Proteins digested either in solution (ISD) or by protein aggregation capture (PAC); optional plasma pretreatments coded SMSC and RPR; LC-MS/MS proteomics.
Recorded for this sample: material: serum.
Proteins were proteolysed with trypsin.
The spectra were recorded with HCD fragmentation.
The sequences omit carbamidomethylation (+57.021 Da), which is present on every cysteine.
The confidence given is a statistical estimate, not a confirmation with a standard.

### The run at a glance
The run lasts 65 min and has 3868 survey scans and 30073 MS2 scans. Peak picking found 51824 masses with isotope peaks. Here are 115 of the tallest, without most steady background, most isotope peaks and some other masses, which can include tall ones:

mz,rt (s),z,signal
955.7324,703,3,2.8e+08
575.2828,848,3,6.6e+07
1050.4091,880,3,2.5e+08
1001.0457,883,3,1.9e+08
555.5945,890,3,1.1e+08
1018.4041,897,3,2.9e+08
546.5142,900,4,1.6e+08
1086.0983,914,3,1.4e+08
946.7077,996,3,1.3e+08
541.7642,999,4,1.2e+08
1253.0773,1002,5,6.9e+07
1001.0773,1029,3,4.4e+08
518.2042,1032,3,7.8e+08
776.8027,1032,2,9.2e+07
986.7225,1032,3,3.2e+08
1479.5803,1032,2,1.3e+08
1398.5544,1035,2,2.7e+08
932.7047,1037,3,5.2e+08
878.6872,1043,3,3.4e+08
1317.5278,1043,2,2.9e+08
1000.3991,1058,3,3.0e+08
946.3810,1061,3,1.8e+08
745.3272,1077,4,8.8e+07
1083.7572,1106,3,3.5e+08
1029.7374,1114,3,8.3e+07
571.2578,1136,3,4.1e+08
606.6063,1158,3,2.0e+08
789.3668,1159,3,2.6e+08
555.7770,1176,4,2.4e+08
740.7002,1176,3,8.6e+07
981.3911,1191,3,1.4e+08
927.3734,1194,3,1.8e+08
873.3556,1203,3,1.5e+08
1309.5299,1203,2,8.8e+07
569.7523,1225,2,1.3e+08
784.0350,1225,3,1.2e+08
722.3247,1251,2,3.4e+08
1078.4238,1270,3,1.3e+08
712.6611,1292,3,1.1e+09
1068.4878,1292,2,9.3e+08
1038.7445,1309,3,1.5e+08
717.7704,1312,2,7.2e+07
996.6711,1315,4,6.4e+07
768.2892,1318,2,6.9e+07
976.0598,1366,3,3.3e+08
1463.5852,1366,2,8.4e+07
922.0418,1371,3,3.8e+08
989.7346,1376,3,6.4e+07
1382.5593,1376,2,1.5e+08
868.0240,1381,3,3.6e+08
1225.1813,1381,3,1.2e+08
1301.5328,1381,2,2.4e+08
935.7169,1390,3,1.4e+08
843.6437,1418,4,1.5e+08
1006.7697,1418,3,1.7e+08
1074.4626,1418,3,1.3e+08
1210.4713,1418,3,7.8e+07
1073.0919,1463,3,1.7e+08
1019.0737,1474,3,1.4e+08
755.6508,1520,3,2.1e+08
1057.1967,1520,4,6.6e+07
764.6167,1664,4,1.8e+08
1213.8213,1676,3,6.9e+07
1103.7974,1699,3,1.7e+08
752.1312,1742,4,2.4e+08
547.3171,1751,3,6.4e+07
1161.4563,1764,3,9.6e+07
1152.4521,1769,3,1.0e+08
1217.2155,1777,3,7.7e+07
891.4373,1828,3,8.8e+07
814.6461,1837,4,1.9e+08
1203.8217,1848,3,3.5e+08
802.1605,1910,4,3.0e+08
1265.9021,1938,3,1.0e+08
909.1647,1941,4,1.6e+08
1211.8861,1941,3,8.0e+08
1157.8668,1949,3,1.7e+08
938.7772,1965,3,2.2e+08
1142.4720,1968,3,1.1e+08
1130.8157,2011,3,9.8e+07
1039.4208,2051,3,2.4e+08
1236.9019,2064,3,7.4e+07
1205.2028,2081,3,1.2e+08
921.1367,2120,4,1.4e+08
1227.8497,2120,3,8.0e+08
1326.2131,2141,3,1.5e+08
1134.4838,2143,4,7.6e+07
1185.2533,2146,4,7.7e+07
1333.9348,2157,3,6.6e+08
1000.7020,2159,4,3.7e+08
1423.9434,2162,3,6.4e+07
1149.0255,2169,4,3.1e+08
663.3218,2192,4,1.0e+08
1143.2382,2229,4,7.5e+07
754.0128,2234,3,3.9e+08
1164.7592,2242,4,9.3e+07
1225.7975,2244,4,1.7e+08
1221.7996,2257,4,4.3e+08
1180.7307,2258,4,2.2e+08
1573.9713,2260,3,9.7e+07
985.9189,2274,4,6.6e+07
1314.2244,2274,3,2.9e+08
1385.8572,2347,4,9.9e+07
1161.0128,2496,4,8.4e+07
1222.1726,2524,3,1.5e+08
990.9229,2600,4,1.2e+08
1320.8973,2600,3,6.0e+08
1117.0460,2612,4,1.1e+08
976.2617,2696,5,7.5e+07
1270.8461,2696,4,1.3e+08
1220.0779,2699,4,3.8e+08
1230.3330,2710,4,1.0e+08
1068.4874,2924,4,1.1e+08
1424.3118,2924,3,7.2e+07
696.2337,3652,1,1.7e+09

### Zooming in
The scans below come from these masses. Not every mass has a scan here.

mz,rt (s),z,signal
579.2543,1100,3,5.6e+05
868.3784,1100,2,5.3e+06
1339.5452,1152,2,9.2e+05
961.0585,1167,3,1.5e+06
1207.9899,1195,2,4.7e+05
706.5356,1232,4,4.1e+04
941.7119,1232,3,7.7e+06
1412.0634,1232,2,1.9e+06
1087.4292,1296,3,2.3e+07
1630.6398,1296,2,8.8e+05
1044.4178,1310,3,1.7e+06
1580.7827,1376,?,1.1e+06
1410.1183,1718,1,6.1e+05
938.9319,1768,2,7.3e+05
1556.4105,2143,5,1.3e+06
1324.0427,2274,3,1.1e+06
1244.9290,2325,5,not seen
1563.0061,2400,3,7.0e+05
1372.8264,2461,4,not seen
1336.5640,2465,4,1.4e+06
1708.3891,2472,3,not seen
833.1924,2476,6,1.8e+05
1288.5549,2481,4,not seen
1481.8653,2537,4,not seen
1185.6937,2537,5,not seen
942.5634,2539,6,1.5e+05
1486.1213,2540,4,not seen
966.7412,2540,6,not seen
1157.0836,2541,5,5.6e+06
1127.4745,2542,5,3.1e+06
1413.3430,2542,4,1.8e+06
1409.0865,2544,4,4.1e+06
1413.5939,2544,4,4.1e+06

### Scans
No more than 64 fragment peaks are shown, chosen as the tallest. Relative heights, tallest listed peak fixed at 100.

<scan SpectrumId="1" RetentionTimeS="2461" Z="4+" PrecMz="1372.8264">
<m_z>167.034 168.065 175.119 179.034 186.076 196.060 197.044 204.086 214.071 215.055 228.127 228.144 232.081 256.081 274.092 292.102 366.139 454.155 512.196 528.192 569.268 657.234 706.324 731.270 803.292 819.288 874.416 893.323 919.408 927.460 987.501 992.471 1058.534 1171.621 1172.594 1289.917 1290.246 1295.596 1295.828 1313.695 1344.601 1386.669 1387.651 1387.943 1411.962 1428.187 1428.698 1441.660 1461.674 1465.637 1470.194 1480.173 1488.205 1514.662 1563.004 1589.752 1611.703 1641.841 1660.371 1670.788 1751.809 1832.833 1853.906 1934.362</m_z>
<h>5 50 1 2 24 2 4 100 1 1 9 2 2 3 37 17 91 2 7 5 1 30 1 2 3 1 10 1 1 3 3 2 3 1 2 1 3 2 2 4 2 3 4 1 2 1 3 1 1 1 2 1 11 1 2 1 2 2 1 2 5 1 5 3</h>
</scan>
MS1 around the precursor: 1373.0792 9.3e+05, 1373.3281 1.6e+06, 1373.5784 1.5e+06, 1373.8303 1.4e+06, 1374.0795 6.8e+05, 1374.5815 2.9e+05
Peptide matches:
* N[+2715.9626]ISDGFDGIPDNVDAALALPAHSYSGR | 90%
Assignments: 168.065 [ox HexNAc-2H2O], 175.119 [y1+], 186.076 [ox HexNAc-H2O], 204.086 [ox HexNAc], 274.092 [ox NeuAc-H2O], 292.102 [ox NeuAc], 366.139 [ox HexHexNAc], 512.196 [ox HexHexNAcFuc], 528.192 [ox Hex2HexNAc], 569.268 [y5+], 657.234 [ox HexHexNAcNeuAc], 706.324 [y6+], 874.416 [y8+], 919.408 [b9+], 927.460 [y18++], 987.501 [y9+], 992.471 [Y1+++], 1058.534 [y10+], 1171.621 [y11+], 1313.695 [y13+], 1344.601 [b13+], 1386.669 [Y0++], 1488.205 [Y1++], 1589.752 [Y2++], 1641.841 [y16+], 1751.809 [Y4++], 1832.833 [Y5++], 1853.906 [y18+]

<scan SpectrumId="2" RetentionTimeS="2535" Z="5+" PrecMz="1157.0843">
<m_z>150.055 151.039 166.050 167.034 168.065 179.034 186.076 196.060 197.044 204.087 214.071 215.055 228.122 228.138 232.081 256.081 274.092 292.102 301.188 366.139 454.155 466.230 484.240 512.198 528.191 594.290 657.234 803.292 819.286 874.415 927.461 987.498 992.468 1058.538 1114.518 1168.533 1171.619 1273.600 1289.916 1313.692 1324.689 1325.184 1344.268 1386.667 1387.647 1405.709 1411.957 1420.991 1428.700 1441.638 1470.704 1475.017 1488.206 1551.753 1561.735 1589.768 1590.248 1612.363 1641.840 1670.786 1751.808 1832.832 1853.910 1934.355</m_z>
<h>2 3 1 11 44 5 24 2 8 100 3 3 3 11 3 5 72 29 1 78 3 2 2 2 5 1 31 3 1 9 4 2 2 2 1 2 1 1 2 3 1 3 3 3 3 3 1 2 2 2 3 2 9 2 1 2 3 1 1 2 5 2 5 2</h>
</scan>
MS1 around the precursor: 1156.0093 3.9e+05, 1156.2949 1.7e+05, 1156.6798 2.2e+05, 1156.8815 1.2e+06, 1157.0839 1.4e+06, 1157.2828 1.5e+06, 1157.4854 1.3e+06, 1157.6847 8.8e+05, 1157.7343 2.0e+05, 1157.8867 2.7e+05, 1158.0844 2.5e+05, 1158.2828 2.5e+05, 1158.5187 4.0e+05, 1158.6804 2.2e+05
Peptide matches:
* N[+3007.0580]ISDGFDGIPDNVDAALALPAHSYSGR with an M+2 precursor | 90%
Assignments: 168.065 [ox HexNAc-2H2O], 186.076 [ox HexNAc-H2O], 204.087 [ox HexNAc], 274.092 [ox NeuAc-H2O], 292.102 [ox NeuAc], 366.139 [ox HexHexNAc], 512.198 [ox HexHexNAcFuc], 528.191 [ox Hex2HexNAc], 657.234 [ox HexHexNAcNeuAc], 874.415 [y8+], 927.461 [y18++], 987.498 [y9+], 992.468 [Y1+++], 1058.538 [y10+], 1171.619 [y11+], 1313.692 [y13+], 1386.667 [Y0++], 1488.206 [Y1++], 1641.840 [y16+], 1751.808 [Y4++], 1832.832 [Y5++], 1853.910 [y18+]

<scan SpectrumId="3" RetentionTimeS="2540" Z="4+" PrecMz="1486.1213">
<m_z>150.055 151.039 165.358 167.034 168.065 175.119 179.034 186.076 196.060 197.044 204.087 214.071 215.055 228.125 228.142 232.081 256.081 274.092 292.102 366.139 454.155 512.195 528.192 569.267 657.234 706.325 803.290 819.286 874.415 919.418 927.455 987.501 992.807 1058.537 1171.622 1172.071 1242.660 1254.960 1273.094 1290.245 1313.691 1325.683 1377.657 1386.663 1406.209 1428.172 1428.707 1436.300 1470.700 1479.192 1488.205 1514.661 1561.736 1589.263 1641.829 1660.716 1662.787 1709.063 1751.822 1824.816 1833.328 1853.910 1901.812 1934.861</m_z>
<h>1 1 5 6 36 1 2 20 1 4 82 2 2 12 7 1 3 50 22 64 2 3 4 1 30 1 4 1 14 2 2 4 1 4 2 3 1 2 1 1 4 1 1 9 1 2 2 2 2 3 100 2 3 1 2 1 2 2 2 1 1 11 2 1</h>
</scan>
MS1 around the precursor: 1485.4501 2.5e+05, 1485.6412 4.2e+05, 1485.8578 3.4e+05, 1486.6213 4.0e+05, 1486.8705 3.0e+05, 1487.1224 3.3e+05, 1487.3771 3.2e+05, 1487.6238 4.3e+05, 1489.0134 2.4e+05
Peptide matches:
* N[+3169.1108]ISDGFDGIPDNVDAALALPAHSYSGR | 90%
Assignments: 168.065 [ox HexNAc-2H2O], 175.119 [y1+], 186.076 [ox HexNAc-H2O], 204.087 [ox HexNAc], 274.092 [ox NeuAc-H2O], 292.102 [ox NeuAc], 366.139 [ox HexHexNAc], 512.195 [ox HexHexNAcFuc], 528.192 [ox Hex2HexNAc], 569.267 [y5+], 657.234 [ox HexHexNAcNeuAc], 706.325 [y6+], 874.415 [y8+], 919.418 [b9+], 927.455 [y18++], 987.501 [y9+], 1058.537 [y10+], 1171.622 [y11+], 1172.071 [y23++], 1242.660 [y12+], 1273.094 [y25++], 1313.691 [y13+], 1386.663 [Y0++], 1428.707 [y14+], 1488.205 [Y1++], 1641.829 [y16+], 1853.910 [y18+]

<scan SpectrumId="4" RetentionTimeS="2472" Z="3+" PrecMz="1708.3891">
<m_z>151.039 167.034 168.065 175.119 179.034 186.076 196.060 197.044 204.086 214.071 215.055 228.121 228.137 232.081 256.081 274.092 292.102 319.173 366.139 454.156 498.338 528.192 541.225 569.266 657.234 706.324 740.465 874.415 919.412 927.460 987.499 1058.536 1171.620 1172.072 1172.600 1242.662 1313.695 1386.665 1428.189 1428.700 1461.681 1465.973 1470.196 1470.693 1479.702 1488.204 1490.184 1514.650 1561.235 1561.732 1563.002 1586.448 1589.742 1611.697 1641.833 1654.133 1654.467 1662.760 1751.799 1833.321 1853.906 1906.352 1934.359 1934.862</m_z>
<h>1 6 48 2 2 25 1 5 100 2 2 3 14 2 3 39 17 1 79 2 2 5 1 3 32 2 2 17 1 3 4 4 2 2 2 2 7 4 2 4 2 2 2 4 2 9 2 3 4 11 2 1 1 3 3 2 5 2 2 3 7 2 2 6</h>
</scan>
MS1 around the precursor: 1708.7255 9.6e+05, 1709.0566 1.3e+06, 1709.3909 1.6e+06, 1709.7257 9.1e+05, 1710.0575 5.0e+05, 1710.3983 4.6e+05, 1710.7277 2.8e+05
Peptide matches:
* N[+2350.8304]ISDGFDGIPDNVDAALALPAHSYSGR | 90%
Assignments: 168.065 [ox HexNAc-2H2O], 175.119 [y1+], 186.076 [ox HexNAc-H2O], 204.086 [ox HexNAc], 228.137 [b2+], 274.092 [ox NeuAc-H2O], 292.102 [ox NeuAc], 319.173 [y3+], 366.139 [ox HexHexNAc], 528.192 [ox Hex2HexNAc], 541.225 [int(PDNVD)], 569.266 [y5+], 657.234 [ox HexHexNAcNeuAc], 706.324 [y6+], 874.415 [y8+], 919.412 [b9+], 927.460 [y18++], 987.499 [y9+], 1058.536 [y10+], 1171.620 [y11+], 1172.072 [y23++], 1242.662 [y12+], 1313.695 [y13+], 1386.665 [Y0++], 1488.204 [Y1++], 1561.235 [Y1+Fuc++], 1561.732 [Y1+Fuc++ M+1], 1589.742 [Y2++], 1641.833 [y16+], 1662.760 [Y2+Fuc++], 1751.799 [Y4++], 1853.906 [y18+]

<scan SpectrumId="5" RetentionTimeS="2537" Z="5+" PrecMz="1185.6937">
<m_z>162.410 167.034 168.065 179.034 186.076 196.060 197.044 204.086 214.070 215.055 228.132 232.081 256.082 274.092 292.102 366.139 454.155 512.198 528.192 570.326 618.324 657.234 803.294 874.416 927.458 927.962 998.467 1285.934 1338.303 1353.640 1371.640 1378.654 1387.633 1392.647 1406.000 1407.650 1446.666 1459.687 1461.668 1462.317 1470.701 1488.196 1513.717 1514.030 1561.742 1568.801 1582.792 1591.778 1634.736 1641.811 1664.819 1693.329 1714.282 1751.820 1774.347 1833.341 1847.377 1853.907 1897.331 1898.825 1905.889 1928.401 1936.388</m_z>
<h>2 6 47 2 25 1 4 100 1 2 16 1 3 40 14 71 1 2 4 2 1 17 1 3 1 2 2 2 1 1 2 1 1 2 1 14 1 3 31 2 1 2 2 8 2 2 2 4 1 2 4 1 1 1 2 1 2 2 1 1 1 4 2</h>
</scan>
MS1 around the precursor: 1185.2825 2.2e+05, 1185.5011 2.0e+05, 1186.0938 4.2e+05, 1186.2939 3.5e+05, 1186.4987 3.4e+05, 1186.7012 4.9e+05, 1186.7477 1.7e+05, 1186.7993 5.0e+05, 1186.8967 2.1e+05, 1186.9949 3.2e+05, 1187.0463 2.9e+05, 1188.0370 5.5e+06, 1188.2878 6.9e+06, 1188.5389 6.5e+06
Peptide matches: no peptide assigned

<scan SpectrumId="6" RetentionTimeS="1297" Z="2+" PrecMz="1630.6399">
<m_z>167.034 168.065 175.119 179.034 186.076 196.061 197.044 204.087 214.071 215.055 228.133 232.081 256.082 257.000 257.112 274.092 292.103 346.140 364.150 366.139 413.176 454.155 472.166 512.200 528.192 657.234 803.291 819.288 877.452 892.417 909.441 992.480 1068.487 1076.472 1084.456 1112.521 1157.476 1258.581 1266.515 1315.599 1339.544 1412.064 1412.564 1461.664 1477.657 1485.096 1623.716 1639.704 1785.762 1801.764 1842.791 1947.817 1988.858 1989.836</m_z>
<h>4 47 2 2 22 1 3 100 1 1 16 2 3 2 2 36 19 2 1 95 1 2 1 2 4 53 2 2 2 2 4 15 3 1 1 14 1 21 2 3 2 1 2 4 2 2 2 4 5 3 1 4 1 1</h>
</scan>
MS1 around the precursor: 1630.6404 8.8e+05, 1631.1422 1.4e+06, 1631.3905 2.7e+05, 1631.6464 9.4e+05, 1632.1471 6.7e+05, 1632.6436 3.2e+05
Peptide matches:
* DTFVN[+2350.8304]ASR | 90%
Assignments: 168.065 [ox HexNAc-2H2O], 175.119 [y1+], 186.076 [ox HexNAc-H2O], 204.087 [ox HexNAc], 274.092 [ox NeuAc-H2O], 292.103 [ox NeuAc], 346.140 [b3-H2O+], 364.150 [b3+], 366.139 [ox HexHexNAc], 512.200 [ox HexHexNAcFuc], 528.192 [ox Hex2HexNAc], 657.234 [ox HexHexNAcNeuAc], 909.441 [Y0+], 1112.521 [Y1+], 1258.581 [Y1+Fuc+], 1315.599 [Y2+], 1461.664 [Y2+Fuc+], 1477.657 [Y3+], 1639.704 [Y4+], 1801.764 [Y5+]

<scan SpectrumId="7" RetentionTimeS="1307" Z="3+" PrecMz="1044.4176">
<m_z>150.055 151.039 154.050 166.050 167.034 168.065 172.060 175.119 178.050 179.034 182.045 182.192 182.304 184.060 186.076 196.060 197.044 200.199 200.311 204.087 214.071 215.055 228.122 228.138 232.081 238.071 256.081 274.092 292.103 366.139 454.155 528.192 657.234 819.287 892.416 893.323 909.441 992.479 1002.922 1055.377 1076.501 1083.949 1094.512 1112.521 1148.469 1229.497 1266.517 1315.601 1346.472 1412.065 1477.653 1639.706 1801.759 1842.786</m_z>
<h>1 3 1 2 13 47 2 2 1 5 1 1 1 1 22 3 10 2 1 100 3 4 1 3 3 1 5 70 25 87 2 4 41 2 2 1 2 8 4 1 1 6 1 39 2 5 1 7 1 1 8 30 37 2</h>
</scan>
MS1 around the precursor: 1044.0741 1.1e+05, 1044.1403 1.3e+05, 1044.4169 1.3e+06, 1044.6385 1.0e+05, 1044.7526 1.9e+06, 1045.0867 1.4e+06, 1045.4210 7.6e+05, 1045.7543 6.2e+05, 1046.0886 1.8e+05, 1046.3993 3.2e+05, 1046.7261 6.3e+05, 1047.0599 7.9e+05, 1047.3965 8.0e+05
Peptide matches: no confident match

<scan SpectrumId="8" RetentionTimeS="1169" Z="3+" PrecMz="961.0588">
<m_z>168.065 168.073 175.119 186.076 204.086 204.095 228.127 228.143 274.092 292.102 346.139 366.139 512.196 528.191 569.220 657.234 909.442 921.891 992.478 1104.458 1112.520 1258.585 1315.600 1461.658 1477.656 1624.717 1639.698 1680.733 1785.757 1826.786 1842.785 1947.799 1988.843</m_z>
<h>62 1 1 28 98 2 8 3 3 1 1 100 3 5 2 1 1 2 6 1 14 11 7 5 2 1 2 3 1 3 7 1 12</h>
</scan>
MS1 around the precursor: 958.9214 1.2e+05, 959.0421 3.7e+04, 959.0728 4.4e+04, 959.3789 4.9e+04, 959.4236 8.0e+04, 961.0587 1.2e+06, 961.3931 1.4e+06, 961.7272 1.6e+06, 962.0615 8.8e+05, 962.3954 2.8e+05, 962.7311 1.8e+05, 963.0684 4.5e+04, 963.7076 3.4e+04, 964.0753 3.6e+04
Peptide matches: no confident match

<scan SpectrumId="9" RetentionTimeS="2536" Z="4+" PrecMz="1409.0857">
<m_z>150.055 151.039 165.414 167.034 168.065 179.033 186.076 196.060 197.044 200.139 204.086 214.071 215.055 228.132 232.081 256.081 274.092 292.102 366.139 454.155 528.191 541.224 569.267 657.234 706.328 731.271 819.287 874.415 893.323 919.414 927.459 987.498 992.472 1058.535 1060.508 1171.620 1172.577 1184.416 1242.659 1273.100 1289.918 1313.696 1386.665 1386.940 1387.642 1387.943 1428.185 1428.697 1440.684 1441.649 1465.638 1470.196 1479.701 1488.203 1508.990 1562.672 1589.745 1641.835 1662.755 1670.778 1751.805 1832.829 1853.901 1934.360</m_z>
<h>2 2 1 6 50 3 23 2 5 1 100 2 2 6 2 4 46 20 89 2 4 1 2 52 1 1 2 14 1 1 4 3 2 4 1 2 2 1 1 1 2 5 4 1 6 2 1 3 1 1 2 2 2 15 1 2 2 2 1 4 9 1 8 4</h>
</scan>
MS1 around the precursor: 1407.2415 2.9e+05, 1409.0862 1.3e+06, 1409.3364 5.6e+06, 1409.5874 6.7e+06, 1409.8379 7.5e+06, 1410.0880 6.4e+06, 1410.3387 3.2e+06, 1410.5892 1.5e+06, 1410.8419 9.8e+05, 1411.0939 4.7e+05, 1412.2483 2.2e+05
Peptide matches:
* N[+2861.0001]ISDGFDGIPDNVDAALALPAHSYSGR | 90%
Assignments: 168.065 [ox HexNAc-2H2O], 186.076 [ox HexNAc-H2O], 200.139 [a2+], 204.086 [ox HexNAc], 228.132 [b2+], 274.092 [ox NeuAc-H2O], 292.102 [ox NeuAc], 366.139 [ox HexHexNAc], 528.191 [ox Hex2HexNAc], 541.224 [int(PDNVD)], 569.267 [y5+], 657.234 [ox HexHexNAcNeuAc], 706.328 [y6+], 874.415 [y8+], 919.414 [b9+], 927.459 [y18++], 987.498 [y9+], 992.472 [Y1+++], 1058.535 [y10+], 1171.620 [y11+], 1242.659 [y12+], 1273.100 [y25++], 1313.696 [y13+], 1386.665 [Y0++], 1488.203 [Y1++], 1589.745 [Y2++], 1641.835 [y16+], 1670.778 [Y3++], 1751.805 [Y4++], 1832.829 [Y5++], 1853.901 [y18+]

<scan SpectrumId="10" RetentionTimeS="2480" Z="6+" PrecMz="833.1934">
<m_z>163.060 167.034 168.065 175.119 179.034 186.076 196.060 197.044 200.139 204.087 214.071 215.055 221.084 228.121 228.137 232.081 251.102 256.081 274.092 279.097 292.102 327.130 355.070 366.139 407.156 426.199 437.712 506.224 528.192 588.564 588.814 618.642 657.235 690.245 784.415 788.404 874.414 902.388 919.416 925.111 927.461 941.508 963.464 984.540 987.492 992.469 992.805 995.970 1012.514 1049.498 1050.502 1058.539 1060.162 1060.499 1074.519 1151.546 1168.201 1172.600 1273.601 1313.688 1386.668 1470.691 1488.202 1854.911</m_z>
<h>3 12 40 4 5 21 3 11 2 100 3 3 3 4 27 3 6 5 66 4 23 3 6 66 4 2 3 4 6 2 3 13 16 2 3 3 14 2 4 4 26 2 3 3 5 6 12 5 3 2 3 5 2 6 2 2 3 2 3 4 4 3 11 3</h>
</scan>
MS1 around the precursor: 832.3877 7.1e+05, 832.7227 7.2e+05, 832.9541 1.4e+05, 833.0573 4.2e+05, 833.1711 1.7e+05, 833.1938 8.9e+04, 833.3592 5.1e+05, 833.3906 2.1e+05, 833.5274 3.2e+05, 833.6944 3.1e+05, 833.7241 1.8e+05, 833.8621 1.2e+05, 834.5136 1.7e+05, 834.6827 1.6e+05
Peptide matches:
* NISDGFDGIPDNVDAALALPAHSYSGR, glycosylated (about 2222 Da of glycan, composition uncertain) | 90%
Assignments: 168.065 [ox HexNAc-2H2O], 175.119 [y1+], 186.076 [ox HexNAc-H2O], 200.139 [a2+], 204.087 [ox HexNAc], 228.137 [b2+], 251.102 [int(SY)], 274.092 [ox NeuAc-H2O], 292.102 [ox NeuAc], 327.130 [int(PDN)], 366.139 [ox HexHexNAc], 407.156 [int(SDGF)], 426.199 [int(PDNV)], 437.712 [y8++], 528.192 [ox Hex2HexNAc], 618.642 [y18+++], 657.235 [ox HexHexNAcNeuAc], 874.414 [y8+], 902.388 [b9-NH3+], 919.416 [b9+], 927.461 [y18++], 987.492 [y9+], 992.469 [Y1+++], 992.805 [Y1+++ M+1], 1012.514 [y20++], 1058.539 [y10+], 1060.162 [Y2+++], 1060.499 [Y2+++ M+1], 1168.201 [Y4+++], 1313.688 [y13+], 1386.668 [Y0++], 1488.202 [Y1++]

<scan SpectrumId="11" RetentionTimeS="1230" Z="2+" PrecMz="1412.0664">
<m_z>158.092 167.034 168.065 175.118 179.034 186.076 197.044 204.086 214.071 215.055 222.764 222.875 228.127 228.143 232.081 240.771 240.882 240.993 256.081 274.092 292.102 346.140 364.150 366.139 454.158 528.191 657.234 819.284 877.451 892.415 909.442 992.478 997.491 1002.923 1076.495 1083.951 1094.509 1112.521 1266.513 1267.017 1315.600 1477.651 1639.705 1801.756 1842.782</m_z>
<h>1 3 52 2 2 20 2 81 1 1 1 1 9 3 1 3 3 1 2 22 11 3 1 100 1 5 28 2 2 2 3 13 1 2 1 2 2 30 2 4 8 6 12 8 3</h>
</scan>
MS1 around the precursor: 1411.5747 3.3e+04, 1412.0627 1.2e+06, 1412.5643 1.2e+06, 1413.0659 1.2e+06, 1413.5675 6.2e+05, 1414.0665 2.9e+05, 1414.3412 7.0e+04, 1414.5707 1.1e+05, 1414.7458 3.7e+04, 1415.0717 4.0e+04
Peptide matches:
* DTFVN[+1913.6770]ASR | 90%
Assignments: 158.092 [y1-NH3+], 168.065 [ox HexNAc-2H2O], 175.118 [y1+], 186.076 [ox HexNAc-H2O], 204.086 [ox HexNAc], 274.092 [ox NeuAc-H2O], 292.102 [ox NeuAc], 346.140 [b3-H2O+], 364.150 [b3+], 366.139 [ox HexHexNAc], 528.191 [ox Hex2HexNAc], 657.234 [ox HexHexNAcNeuAc], 909.442 [Y0+], 1112.521 [Y1+], 1315.600 [Y2+], 1477.651 [Y3+], 1639.705 [Y4+], 1801.756 [Y5+]

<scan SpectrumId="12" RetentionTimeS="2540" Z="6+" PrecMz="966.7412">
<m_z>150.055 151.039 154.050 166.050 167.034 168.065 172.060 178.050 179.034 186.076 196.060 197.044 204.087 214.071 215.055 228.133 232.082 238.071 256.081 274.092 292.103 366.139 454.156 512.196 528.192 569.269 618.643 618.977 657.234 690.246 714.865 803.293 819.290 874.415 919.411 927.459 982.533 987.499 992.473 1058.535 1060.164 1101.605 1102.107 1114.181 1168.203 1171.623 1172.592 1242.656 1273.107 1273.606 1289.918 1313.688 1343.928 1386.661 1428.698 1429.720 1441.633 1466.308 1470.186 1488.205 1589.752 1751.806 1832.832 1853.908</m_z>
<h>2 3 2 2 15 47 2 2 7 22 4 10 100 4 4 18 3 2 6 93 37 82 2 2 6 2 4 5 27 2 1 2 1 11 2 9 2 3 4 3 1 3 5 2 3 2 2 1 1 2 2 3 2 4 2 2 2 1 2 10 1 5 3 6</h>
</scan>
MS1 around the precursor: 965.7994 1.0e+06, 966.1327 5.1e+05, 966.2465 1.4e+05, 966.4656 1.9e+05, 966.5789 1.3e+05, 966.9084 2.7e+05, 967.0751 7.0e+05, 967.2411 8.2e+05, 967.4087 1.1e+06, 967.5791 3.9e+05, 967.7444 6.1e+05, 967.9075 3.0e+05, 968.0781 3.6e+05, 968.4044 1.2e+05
Peptide matches:
* NISDGFDGIPDNVDAALALPAHSYSGR carrying about 3023 Da of N-glycan of unsettled composition | 90%
Assignments: 168.065 [ox HexNAc-2H2O], 186.076 [ox HexNAc-H2O], 204.087 [ox HexNAc], 228.133 [b2+], 274.092 [ox NeuAc-H2O], 292.103 [ox NeuAc], 366.139 [ox HexHexNAc], 528.192 [ox Hex2HexNAc], 569.269 [y5+], 618.643 [y18+++], 618.977 [y18+++ M+1], 657.234 [ox HexHexNAcNeuAc], 714.865 [y14++], 874.415 [y8+], 919.411 [b9+], 927.459 [y18++], 987.499 [y9+], 992.473 [Y1+++], 1058.535 [y10+], 1060.164 [Y2+++], 1114.181 [Y3+++], 1168.203 [Y4+++], 1171.623 [y11+], 1242.656 [y12+], 1273.107 [y25++], 1273.606 [y25++ M+1], 1313.688 [y13+], 1386.661 [Y0++], 1441.633 [b14-H2O+], 1488.205 [Y1++], 1589.752 [Y2++], 1751.806 [Y4++], 1832.832 [Y5++], 1853.908 [y18+]

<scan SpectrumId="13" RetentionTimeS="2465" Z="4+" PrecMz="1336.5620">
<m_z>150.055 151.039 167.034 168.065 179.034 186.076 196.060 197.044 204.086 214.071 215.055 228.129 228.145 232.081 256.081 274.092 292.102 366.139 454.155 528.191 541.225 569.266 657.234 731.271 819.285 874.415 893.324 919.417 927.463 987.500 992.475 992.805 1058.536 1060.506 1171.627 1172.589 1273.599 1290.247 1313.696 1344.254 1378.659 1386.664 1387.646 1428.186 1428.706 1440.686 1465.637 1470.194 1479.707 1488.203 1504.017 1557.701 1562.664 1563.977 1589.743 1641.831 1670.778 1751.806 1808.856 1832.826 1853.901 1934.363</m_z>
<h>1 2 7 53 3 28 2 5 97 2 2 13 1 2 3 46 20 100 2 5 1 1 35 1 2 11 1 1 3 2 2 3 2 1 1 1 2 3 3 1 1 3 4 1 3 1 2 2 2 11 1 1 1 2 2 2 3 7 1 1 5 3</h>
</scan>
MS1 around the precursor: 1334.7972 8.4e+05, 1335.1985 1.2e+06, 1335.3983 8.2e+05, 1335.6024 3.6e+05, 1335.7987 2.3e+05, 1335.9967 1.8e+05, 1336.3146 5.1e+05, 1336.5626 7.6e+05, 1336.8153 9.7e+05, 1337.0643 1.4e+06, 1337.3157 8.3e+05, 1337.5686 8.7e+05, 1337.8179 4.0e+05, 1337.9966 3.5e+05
Peptide matches:
* N[+2569.9046]ISDGFDGIPDNVDAALALPAHSYSGR with an M+1 precursor | 90%
Assignments: 168.065 [ox HexNAc-2H2O], 186.076 [ox HexNAc-H2O], 204.086 [ox HexNAc], 274.092 [ox NeuAc-H2O], 292.102 [ox NeuAc], 366.139 [ox HexHexNAc], 528.191 [ox Hex2HexNAc], 541.225 [int(PDNVD)], 569.266 [y5+], 657.234 [ox HexHexNAcNeuAc], 874.415 [y8+], 919.417 [b9+], 927.463 [y18++], 987.500 [y9+], 992.475 [Y1+++], 992.805 [Y1+++ M+1], 1058.536 [y10+], 1171.627 [y11+], 1313.696 [y13+], 1386.664 [Y0++], 1428.706 [y14+], 1488.203 [Y1++], 1589.743 [Y2++], 1641.831 [y16+], 1670.778 [Y3++], 1751.806 [Y4++], 1832.826 [Y5++], 1853.901 [y18+]

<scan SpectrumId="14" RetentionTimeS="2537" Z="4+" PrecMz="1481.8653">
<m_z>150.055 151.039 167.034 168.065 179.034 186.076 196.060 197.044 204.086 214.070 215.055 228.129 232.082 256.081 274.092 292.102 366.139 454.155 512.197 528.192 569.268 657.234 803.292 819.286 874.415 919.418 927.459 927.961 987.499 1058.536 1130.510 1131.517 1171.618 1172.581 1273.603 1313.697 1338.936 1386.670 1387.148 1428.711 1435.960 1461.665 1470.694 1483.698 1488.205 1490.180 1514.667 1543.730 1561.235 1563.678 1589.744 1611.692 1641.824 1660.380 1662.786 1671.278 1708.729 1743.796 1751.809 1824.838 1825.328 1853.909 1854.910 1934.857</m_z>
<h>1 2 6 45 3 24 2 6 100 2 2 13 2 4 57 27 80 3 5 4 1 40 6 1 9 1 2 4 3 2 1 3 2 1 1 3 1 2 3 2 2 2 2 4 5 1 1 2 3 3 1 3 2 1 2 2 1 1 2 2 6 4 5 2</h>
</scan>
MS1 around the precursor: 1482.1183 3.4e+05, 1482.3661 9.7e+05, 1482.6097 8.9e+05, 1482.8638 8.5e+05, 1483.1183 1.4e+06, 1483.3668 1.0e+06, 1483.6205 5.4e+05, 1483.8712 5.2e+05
Peptide matches:
* NISDGFDGIPDNVDAALALPAHSYSGR plus an N-glycan near 3152 Da; its composition is open | 90%
Assignments: 168.065 [ox HexNAc-2H2O], 186.076 [ox HexNAc-H2O], 204.086 [ox HexNAc], 274.092 [ox NeuAc-H2O], 292.102 [ox NeuAc], 366.139 [ox HexHexNAc], 528.192 [ox Hex2HexNAc], 569.268 [y5+], 657.234 [ox HexHexNAcNeuAc], 874.415 [y8+], 919.418 [b9+], 927.459 [y18++], 927.961 [y18++ M+1], 987.499 [y9+], 1058.536 [y10+], 1171.618 [y11+], 1313.697 [y13+], 1386.670 [Y0++], 1428.711 [y14+], 1488.205 [Y1++], 1589.744 [Y2++], 1641.824 [y16+], 1751.809 [Y4++], 1853.909 [y18+], 1854.910 [y18+ M+1]

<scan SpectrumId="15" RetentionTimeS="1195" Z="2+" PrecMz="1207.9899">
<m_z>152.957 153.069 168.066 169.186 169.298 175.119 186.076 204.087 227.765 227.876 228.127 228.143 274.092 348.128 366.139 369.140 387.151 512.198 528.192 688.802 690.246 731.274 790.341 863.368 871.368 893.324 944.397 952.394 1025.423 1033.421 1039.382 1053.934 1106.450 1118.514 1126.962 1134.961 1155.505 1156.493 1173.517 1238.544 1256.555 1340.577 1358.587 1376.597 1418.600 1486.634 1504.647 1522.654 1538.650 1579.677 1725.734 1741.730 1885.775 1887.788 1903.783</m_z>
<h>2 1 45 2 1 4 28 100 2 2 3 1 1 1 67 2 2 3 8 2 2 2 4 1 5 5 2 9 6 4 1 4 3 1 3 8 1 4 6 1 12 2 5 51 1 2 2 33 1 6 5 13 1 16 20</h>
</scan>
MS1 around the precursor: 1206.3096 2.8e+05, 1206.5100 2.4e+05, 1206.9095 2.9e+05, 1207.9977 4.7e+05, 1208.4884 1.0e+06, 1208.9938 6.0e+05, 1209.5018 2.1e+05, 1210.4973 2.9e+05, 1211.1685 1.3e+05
Peptide matches:
* EEQFN[+1241.4545]STYR | 90%
Assignments: 168.066 [ox HexNAc-2H2O], 175.119 [y1+], 186.076 [ox HexNAc-H2O], 204.087 [ox HexNAc], 366.139 [ox HexHexNAc], 369.140 [b3-H2O+], 387.151 [b3+], 512.198 [ox HexHexNAcFuc], 528.192 [ox Hex2HexNAc], 688.802 [Y1++], 790.341 [Y2++], 863.368 [Y2+Fuc++], 871.368 [Y3++], 952.394 [Y4++], 1033.421 [Y5++], 1173.517 [Y0+], 1376.597 [Y1+], 1522.654 [Y1+Fuc+], 1579.677 [Y2+], 1725.734 [Y2+Fuc+], 1741.730 [Y3+], 1903.783 [Y4+]

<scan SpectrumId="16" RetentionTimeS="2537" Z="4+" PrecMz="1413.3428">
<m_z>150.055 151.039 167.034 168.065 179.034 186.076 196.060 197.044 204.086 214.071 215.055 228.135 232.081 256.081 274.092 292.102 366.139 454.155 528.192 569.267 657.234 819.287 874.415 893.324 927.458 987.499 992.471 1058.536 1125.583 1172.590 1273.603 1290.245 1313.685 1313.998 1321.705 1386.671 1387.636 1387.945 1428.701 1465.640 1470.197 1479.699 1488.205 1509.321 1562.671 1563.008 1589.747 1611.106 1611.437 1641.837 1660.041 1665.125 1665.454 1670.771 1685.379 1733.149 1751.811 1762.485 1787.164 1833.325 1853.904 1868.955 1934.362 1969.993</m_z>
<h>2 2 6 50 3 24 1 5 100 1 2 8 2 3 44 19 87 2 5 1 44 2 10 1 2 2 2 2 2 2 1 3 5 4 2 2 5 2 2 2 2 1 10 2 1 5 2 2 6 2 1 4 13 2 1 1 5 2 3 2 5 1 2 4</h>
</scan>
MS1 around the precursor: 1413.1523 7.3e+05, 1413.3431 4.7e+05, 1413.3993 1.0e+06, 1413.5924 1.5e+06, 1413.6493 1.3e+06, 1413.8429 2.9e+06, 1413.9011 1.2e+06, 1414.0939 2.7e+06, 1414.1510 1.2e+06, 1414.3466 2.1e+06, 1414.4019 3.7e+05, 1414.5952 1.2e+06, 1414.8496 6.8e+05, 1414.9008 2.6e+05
Peptide matches:
* NISDGFDGIPDNVDAALALPAHSYSGR carrying about 2878 Da of N-glycan of unsettled composition | 90%
Assignments: 168.065 [ox HexNAc-2H2O], 186.076 [ox HexNAc-H2O], 204.086 [ox HexNAc], 228.135 [b2+], 274.092 [ox NeuAc-H2O], 292.102 [ox NeuAc], 366.139 [ox HexHexNAc], 528.192 [ox Hex2HexNAc], 569.267 [y5+], 657.234 [ox HexHexNAcNeuAc], 874.415 [y8+], 927.458 [y18++], 987.499 [y9+], 992.471 [Y1+++], 1058.536 [y10+], 1313.685 [y13+], 1386.671 [Y0++], 1488.205 [Y1++], 1589.747 [Y2++], 1641.837 [y16+], 1670.771 [Y3++], 1751.811 [Y4++], 1853.904 [y18+]

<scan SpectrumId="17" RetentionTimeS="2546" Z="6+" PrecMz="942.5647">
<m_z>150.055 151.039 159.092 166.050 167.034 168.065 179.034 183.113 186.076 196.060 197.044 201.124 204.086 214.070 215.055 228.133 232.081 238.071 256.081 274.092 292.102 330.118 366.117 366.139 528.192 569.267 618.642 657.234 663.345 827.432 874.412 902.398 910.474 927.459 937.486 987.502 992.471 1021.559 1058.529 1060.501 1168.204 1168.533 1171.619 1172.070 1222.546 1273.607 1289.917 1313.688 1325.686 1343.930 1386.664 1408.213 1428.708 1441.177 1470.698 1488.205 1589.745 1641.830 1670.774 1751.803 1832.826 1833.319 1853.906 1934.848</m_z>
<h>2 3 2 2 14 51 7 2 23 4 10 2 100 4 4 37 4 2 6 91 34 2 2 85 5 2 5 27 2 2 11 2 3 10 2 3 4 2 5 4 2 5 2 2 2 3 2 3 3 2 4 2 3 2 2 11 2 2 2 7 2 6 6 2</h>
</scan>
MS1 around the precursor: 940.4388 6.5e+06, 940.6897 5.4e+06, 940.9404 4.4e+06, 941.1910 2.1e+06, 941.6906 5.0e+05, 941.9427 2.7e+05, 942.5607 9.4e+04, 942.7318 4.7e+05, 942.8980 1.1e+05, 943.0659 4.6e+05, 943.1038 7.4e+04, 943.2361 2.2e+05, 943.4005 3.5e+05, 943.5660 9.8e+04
Peptide matches:
* NISDGFDGIPDNVDAALALPAHSYSGR plus an N-glycan near 2878 Da; its composition is open | 90%
Assignments: 168.065 [ox HexNAc-2H2O], 183.113 [int(IS-H2O)], 186.076 [ox HexNAc-H2O], 201.124 [int(IS)], 204.086 [ox HexNAc], 228.133 [b2+], 274.092 [ox NeuAc-H2O], 292.102 [ox NeuAc], 366.139 [ox HexHexNAc], 528.192 [ox Hex2HexNAc], 569.267 [y5+], 618.642 [y18+++], 657.234 [ox HexHexNAcNeuAc], 874.412 [y8+], 927.459 [y18++], 987.502 [y9+], 992.471 [Y1+++], 1058.529 [y10+], 1168.204 [Y4+++], 1168.533 [Y4+++ M+1], 1171.619 [y11+], 1172.070 [y23++], 1313.688 [y13+], 1386.664 [Y0++], 1428.708 [y14+], 1488.205 [Y1++], 1589.745 [Y2++], 1641.830 [y16+], 1670.774 [Y3++], 1751.803 [Y4++], 1832.826 [Y5++], 1833.319 [Y5++ M+1], 1853.906 [y18+]

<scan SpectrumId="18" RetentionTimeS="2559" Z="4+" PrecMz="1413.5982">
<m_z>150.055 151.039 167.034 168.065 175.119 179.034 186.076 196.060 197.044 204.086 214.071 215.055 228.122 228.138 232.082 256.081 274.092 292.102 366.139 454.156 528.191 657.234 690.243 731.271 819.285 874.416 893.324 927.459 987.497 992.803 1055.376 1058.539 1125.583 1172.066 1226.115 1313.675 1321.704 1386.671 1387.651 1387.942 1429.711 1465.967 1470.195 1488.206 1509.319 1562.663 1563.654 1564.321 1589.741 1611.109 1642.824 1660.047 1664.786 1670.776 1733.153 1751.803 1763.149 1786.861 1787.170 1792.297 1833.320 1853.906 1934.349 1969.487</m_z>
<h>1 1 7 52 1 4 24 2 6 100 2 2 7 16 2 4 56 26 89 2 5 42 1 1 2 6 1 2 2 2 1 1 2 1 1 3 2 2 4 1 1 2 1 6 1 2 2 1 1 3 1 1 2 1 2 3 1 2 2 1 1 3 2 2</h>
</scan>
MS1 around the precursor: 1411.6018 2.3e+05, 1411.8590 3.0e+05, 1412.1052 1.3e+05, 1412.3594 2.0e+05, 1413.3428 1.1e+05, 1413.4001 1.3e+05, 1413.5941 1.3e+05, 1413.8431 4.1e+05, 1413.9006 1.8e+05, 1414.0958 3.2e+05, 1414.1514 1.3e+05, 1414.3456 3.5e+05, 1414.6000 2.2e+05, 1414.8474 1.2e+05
Peptide matches:
* NISDGFDGIPDNVDAALALPAHSYSGR plus an N-glycan near 2879 Da; its composition is open | 90%
Assignments: 168.065 [ox HexNAc-2H2O], 175.119 [y1+], 186.076 [ox HexNAc-H2O], 204.086 [ox HexNAc], 228.138 [b2+], 274.092 [ox NeuAc-H2O], 292.102 [ox NeuAc], 366.139 [ox HexHexNAc], 528.191 [ox Hex2HexNAc], 657.234 [ox HexHexNAcNeuAc], 874.416 [y8+], 927.459 [y18++], 987.497 [y9+], 1058.539 [y10+], 1172.066 [y23++], 1313.675 [y13+], 1386.671 [Y0++], 1488.206 [Y1++], 1589.741 [Y2++], 1670.776 [Y3++], 1751.803 [Y4++], 1853.906 [y18+]

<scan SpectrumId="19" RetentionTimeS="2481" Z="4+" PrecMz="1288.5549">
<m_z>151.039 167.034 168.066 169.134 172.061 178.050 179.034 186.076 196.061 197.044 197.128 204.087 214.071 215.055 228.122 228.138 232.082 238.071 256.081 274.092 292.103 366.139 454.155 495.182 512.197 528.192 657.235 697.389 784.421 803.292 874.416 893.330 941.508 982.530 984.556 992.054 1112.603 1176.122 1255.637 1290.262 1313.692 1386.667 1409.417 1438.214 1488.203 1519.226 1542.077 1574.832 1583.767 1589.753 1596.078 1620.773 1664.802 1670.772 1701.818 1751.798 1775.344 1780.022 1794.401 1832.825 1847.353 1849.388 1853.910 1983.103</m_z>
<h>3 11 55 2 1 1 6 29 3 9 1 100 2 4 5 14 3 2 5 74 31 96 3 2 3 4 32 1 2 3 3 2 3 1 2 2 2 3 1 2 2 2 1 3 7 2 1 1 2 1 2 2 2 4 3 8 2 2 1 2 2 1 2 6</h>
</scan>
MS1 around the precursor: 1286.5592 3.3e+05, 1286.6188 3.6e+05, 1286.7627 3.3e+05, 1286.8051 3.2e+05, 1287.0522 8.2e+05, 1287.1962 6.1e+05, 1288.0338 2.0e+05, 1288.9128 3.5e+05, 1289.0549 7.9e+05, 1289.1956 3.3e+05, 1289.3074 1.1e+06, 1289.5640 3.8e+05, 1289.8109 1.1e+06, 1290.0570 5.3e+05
Peptide matches: no confident match

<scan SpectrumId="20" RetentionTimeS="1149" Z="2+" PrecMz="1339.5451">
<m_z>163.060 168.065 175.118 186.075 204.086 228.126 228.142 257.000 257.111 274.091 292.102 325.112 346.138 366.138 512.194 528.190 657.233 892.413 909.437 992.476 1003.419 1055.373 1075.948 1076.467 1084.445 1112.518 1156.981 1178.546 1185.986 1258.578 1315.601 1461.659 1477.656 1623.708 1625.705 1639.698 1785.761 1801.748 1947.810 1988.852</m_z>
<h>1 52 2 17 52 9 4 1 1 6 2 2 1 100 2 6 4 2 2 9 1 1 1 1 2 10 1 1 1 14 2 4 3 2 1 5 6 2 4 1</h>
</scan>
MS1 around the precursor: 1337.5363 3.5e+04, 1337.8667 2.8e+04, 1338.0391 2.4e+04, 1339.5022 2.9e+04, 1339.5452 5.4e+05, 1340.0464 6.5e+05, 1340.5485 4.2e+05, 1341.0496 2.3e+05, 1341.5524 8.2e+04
Peptide matches: no peptide assigned

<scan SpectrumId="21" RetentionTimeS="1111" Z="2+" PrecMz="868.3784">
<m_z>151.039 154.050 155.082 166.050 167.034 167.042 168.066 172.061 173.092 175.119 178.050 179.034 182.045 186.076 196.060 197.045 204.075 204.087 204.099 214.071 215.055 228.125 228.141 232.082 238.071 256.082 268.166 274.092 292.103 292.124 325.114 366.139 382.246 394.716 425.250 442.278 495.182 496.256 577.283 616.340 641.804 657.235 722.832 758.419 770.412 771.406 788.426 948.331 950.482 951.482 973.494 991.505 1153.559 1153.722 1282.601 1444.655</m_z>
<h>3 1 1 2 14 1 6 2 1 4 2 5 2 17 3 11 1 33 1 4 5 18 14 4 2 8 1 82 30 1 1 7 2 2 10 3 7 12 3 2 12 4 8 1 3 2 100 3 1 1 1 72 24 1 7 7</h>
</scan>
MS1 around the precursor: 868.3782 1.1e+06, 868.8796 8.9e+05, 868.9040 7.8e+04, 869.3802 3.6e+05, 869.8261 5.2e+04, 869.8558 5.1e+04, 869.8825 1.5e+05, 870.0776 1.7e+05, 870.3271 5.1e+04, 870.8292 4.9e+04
Peptide matches:
* ATSSPGLR and O-linked sugar of composition HexNAc1Hex1NeuAc2 (+947.323 Da), position not fixed by the fragments | 90%
Assignments: 155.082 [b2-H2O+], 168.066 [ox HexNAc-2H2O], 173.092 [b2+], 175.119 [y1+], 186.076 [ox HexNAc-H2O], 204.087 [ox HexNAc], 268.166 [int(PGL)], 274.092 [ox NeuAc-H2O], 292.103 [ox NeuAc], 366.139 [ox HexHexNAc], 394.716 [Y0++], 425.250 [y4-NH3+], 442.278 [y4+], 496.256 [Y1++], 616.340 [y6+], 657.235 [ox HexHexNAcNeuAc], 788.426 [Y0+], 991.505 [Y1+]

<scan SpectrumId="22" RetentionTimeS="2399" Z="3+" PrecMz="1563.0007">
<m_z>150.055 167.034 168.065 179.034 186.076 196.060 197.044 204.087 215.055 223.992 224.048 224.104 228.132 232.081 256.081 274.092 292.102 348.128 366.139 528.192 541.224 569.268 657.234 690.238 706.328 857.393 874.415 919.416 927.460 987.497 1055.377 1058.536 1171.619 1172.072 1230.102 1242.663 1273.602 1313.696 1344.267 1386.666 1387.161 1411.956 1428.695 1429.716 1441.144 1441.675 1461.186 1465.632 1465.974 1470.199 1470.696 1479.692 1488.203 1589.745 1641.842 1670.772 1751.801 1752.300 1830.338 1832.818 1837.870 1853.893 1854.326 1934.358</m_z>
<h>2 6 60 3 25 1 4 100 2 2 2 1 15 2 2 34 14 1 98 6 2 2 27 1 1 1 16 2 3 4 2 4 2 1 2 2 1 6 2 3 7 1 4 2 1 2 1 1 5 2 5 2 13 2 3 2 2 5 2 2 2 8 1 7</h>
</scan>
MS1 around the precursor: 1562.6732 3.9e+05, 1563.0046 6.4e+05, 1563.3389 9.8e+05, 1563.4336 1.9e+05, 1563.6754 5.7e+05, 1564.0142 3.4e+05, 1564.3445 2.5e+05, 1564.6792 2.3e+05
Peptide matches:
* N[+1913.6770]ISDGFDGIPDNVDAALALPAHSYSGR with an M+1 precursor | 90%
Assignments: 168.065 [ox HexNAc-2H2O], 186.076 [ox HexNAc-H2O], 204.087 [ox HexNAc], 228.132 [b2+], 274.092 [ox NeuAc-H2O], 292.102 [ox NeuAc], 366.139 [ox HexHexNAc], 528.192 [ox Hex2HexNAc], 541.224 [int(PDNVD)], 569.268 [y5+], 657.234 [ox HexHexNAcNeuAc], 706.328 [y6+], 857.393 [y8-NH3+], 874.415 [y8+], 919.416 [b9+], 927.460 [y18++], 987.497 [y9+], 1058.536 [y10+], 1171.619 [y11+], 1172.072 [y23++], 1242.663 [y12+], 1313.696 [y13+], 1386.666 [Y0++], 1387.161 [Y0++ M+1], 1488.203 [Y1++], 1589.745 [Y2++], 1641.842 [y16+], 1670.772 [Y3++], 1751.801 [Y4++], 1752.300 [Y4++ M+1], 1832.818 [Y5++]

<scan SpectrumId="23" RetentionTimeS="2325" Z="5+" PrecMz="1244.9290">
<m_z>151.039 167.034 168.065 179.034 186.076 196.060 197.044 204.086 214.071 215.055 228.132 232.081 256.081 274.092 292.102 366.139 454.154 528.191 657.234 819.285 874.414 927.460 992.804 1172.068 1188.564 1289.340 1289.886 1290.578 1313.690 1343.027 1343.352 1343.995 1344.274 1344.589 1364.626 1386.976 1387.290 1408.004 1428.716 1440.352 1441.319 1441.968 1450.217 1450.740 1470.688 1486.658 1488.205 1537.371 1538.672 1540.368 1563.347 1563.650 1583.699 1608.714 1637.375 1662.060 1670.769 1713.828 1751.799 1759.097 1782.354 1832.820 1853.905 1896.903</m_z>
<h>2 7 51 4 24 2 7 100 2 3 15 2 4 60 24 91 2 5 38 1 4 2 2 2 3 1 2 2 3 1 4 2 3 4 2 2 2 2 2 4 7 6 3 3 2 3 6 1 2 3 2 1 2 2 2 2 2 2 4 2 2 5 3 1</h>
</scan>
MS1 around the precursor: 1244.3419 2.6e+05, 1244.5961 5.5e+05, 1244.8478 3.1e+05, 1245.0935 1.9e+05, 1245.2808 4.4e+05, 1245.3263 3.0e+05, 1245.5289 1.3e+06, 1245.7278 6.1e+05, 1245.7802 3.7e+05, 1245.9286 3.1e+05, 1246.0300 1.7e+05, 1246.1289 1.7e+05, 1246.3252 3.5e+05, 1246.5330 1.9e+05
Peptide matches:
* NISDGFDGIPDNVDAALALPAHSYSGR, glycosylated (about 3447 Da of glycan, composition uncertain), taking the precursor as the M+1 isotope peak | 90%
Assignments: 168.065 [ox HexNAc-2H2O], 186.076 [ox HexNAc-H2O], 204.086 [ox HexNAc], 228.132 [b2+], 274.092 [ox NeuAc-H2O], 292.102 [ox NeuAc], 366.139 [ox HexHexNAc], 528.191 [ox Hex2HexNAc], 657.234 [ox HexHexNAcNeuAc], 874.414 [y8+], 927.460 [y18++], 1172.068 [y23++], 1313.690 [y13+], 1344.589 [b13+], 1428.716 [y14+], 1488.205 [Y1++], 1583.699 [b16-H2O+], 1670.769 [Y3++], 1751.799 [Y4++], 1832.820 [Y5++], 1853.905 [y18+]

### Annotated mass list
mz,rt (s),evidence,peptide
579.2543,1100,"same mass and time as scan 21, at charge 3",ATSSPGLR + O-linked sugar of composition HexNAc1Hex1NeuAc2 (+947.323 Da) (site open)
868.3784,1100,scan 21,ATSSPGLR with O-linked sugar of composition HexNAc1Hex1NeuAc2 (+947.323 Da) (unlocalised)
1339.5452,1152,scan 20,not assigned
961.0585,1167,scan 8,not assigned
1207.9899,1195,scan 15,EEQFN[+1241.4545]STYR
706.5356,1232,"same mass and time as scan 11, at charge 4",DTFVN[+1913.6770]ASR
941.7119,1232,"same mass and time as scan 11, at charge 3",DTFVN[+1913.6770]ASR
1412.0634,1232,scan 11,DTFVN[+1913.6770]ASR
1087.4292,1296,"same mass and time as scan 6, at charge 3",DTFVN[+2350.8304]ASR
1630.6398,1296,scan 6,DTFVN[+2350.8304]ASR
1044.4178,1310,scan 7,not assigned
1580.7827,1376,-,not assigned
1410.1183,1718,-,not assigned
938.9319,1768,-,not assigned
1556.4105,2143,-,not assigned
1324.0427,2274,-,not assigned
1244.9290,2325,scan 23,"NISDGFDGIPDNVDAALALPAHSYSGR plus an N-glycan near 3447 Da; its composition is open, taking the precursor as the M+1 isotope peak"
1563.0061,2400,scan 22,N[+1913.6770]ISDGFDGIPDNVDAALALPAHSYSGR with an M+1 precursor
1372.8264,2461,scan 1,N[+2715.9626]ISDGFDGIPDNVDAALALPAHSYSGR
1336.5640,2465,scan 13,N[+2569.9046]ISDGFDGIPDNVDAALALPAHSYSGR with an M+1 precursor
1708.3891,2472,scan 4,N[+2350.8304]ISDGFDGIPDNVDAALALPAHSYSGR
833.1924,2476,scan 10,"NISDGFDGIPDNVDAALALPAHSYSGR with an N-glycan of about 2222 Da, composition not settled"
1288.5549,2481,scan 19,not assigned
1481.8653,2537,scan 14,"NISDGFDGIPDNVDAALALPAHSYSGR with an N-glycan of about 3152 Da, composition not settled"
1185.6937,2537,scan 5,not assigned
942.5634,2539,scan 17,"NISDGFDGIPDNVDAALALPAHSYSGR with an N-glycan of about 2878 Da, composition not settled"
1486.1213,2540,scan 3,N[+3169.1108]ISDGFDGIPDNVDAALALPAHSYSGR
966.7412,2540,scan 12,"NISDGFDGIPDNVDAALALPAHSYSGR with an N-glycan of about 3023 Da, composition not settled"
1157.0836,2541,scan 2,N[+3007.0580]ISDGFDGIPDNVDAALALPAHSYSGR with an M+2 precursor
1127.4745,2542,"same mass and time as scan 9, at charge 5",N[+2861.0001]ISDGFDGIPDNVDAALALPAHSYSGR
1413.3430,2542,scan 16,NISDGFDGIPDNVDAALALPAHSYSGR carrying about 2878 Da of N-glycan of unsettled composition
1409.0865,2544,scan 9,N[+2861.0001]ISDGFDGIPDNVDAALALPAHSYSGR
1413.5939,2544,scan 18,"NISDGFDGIPDNVDAALALPAHSYSGR, glycosylated (about 2879 Da of glycan, composition uncertain)"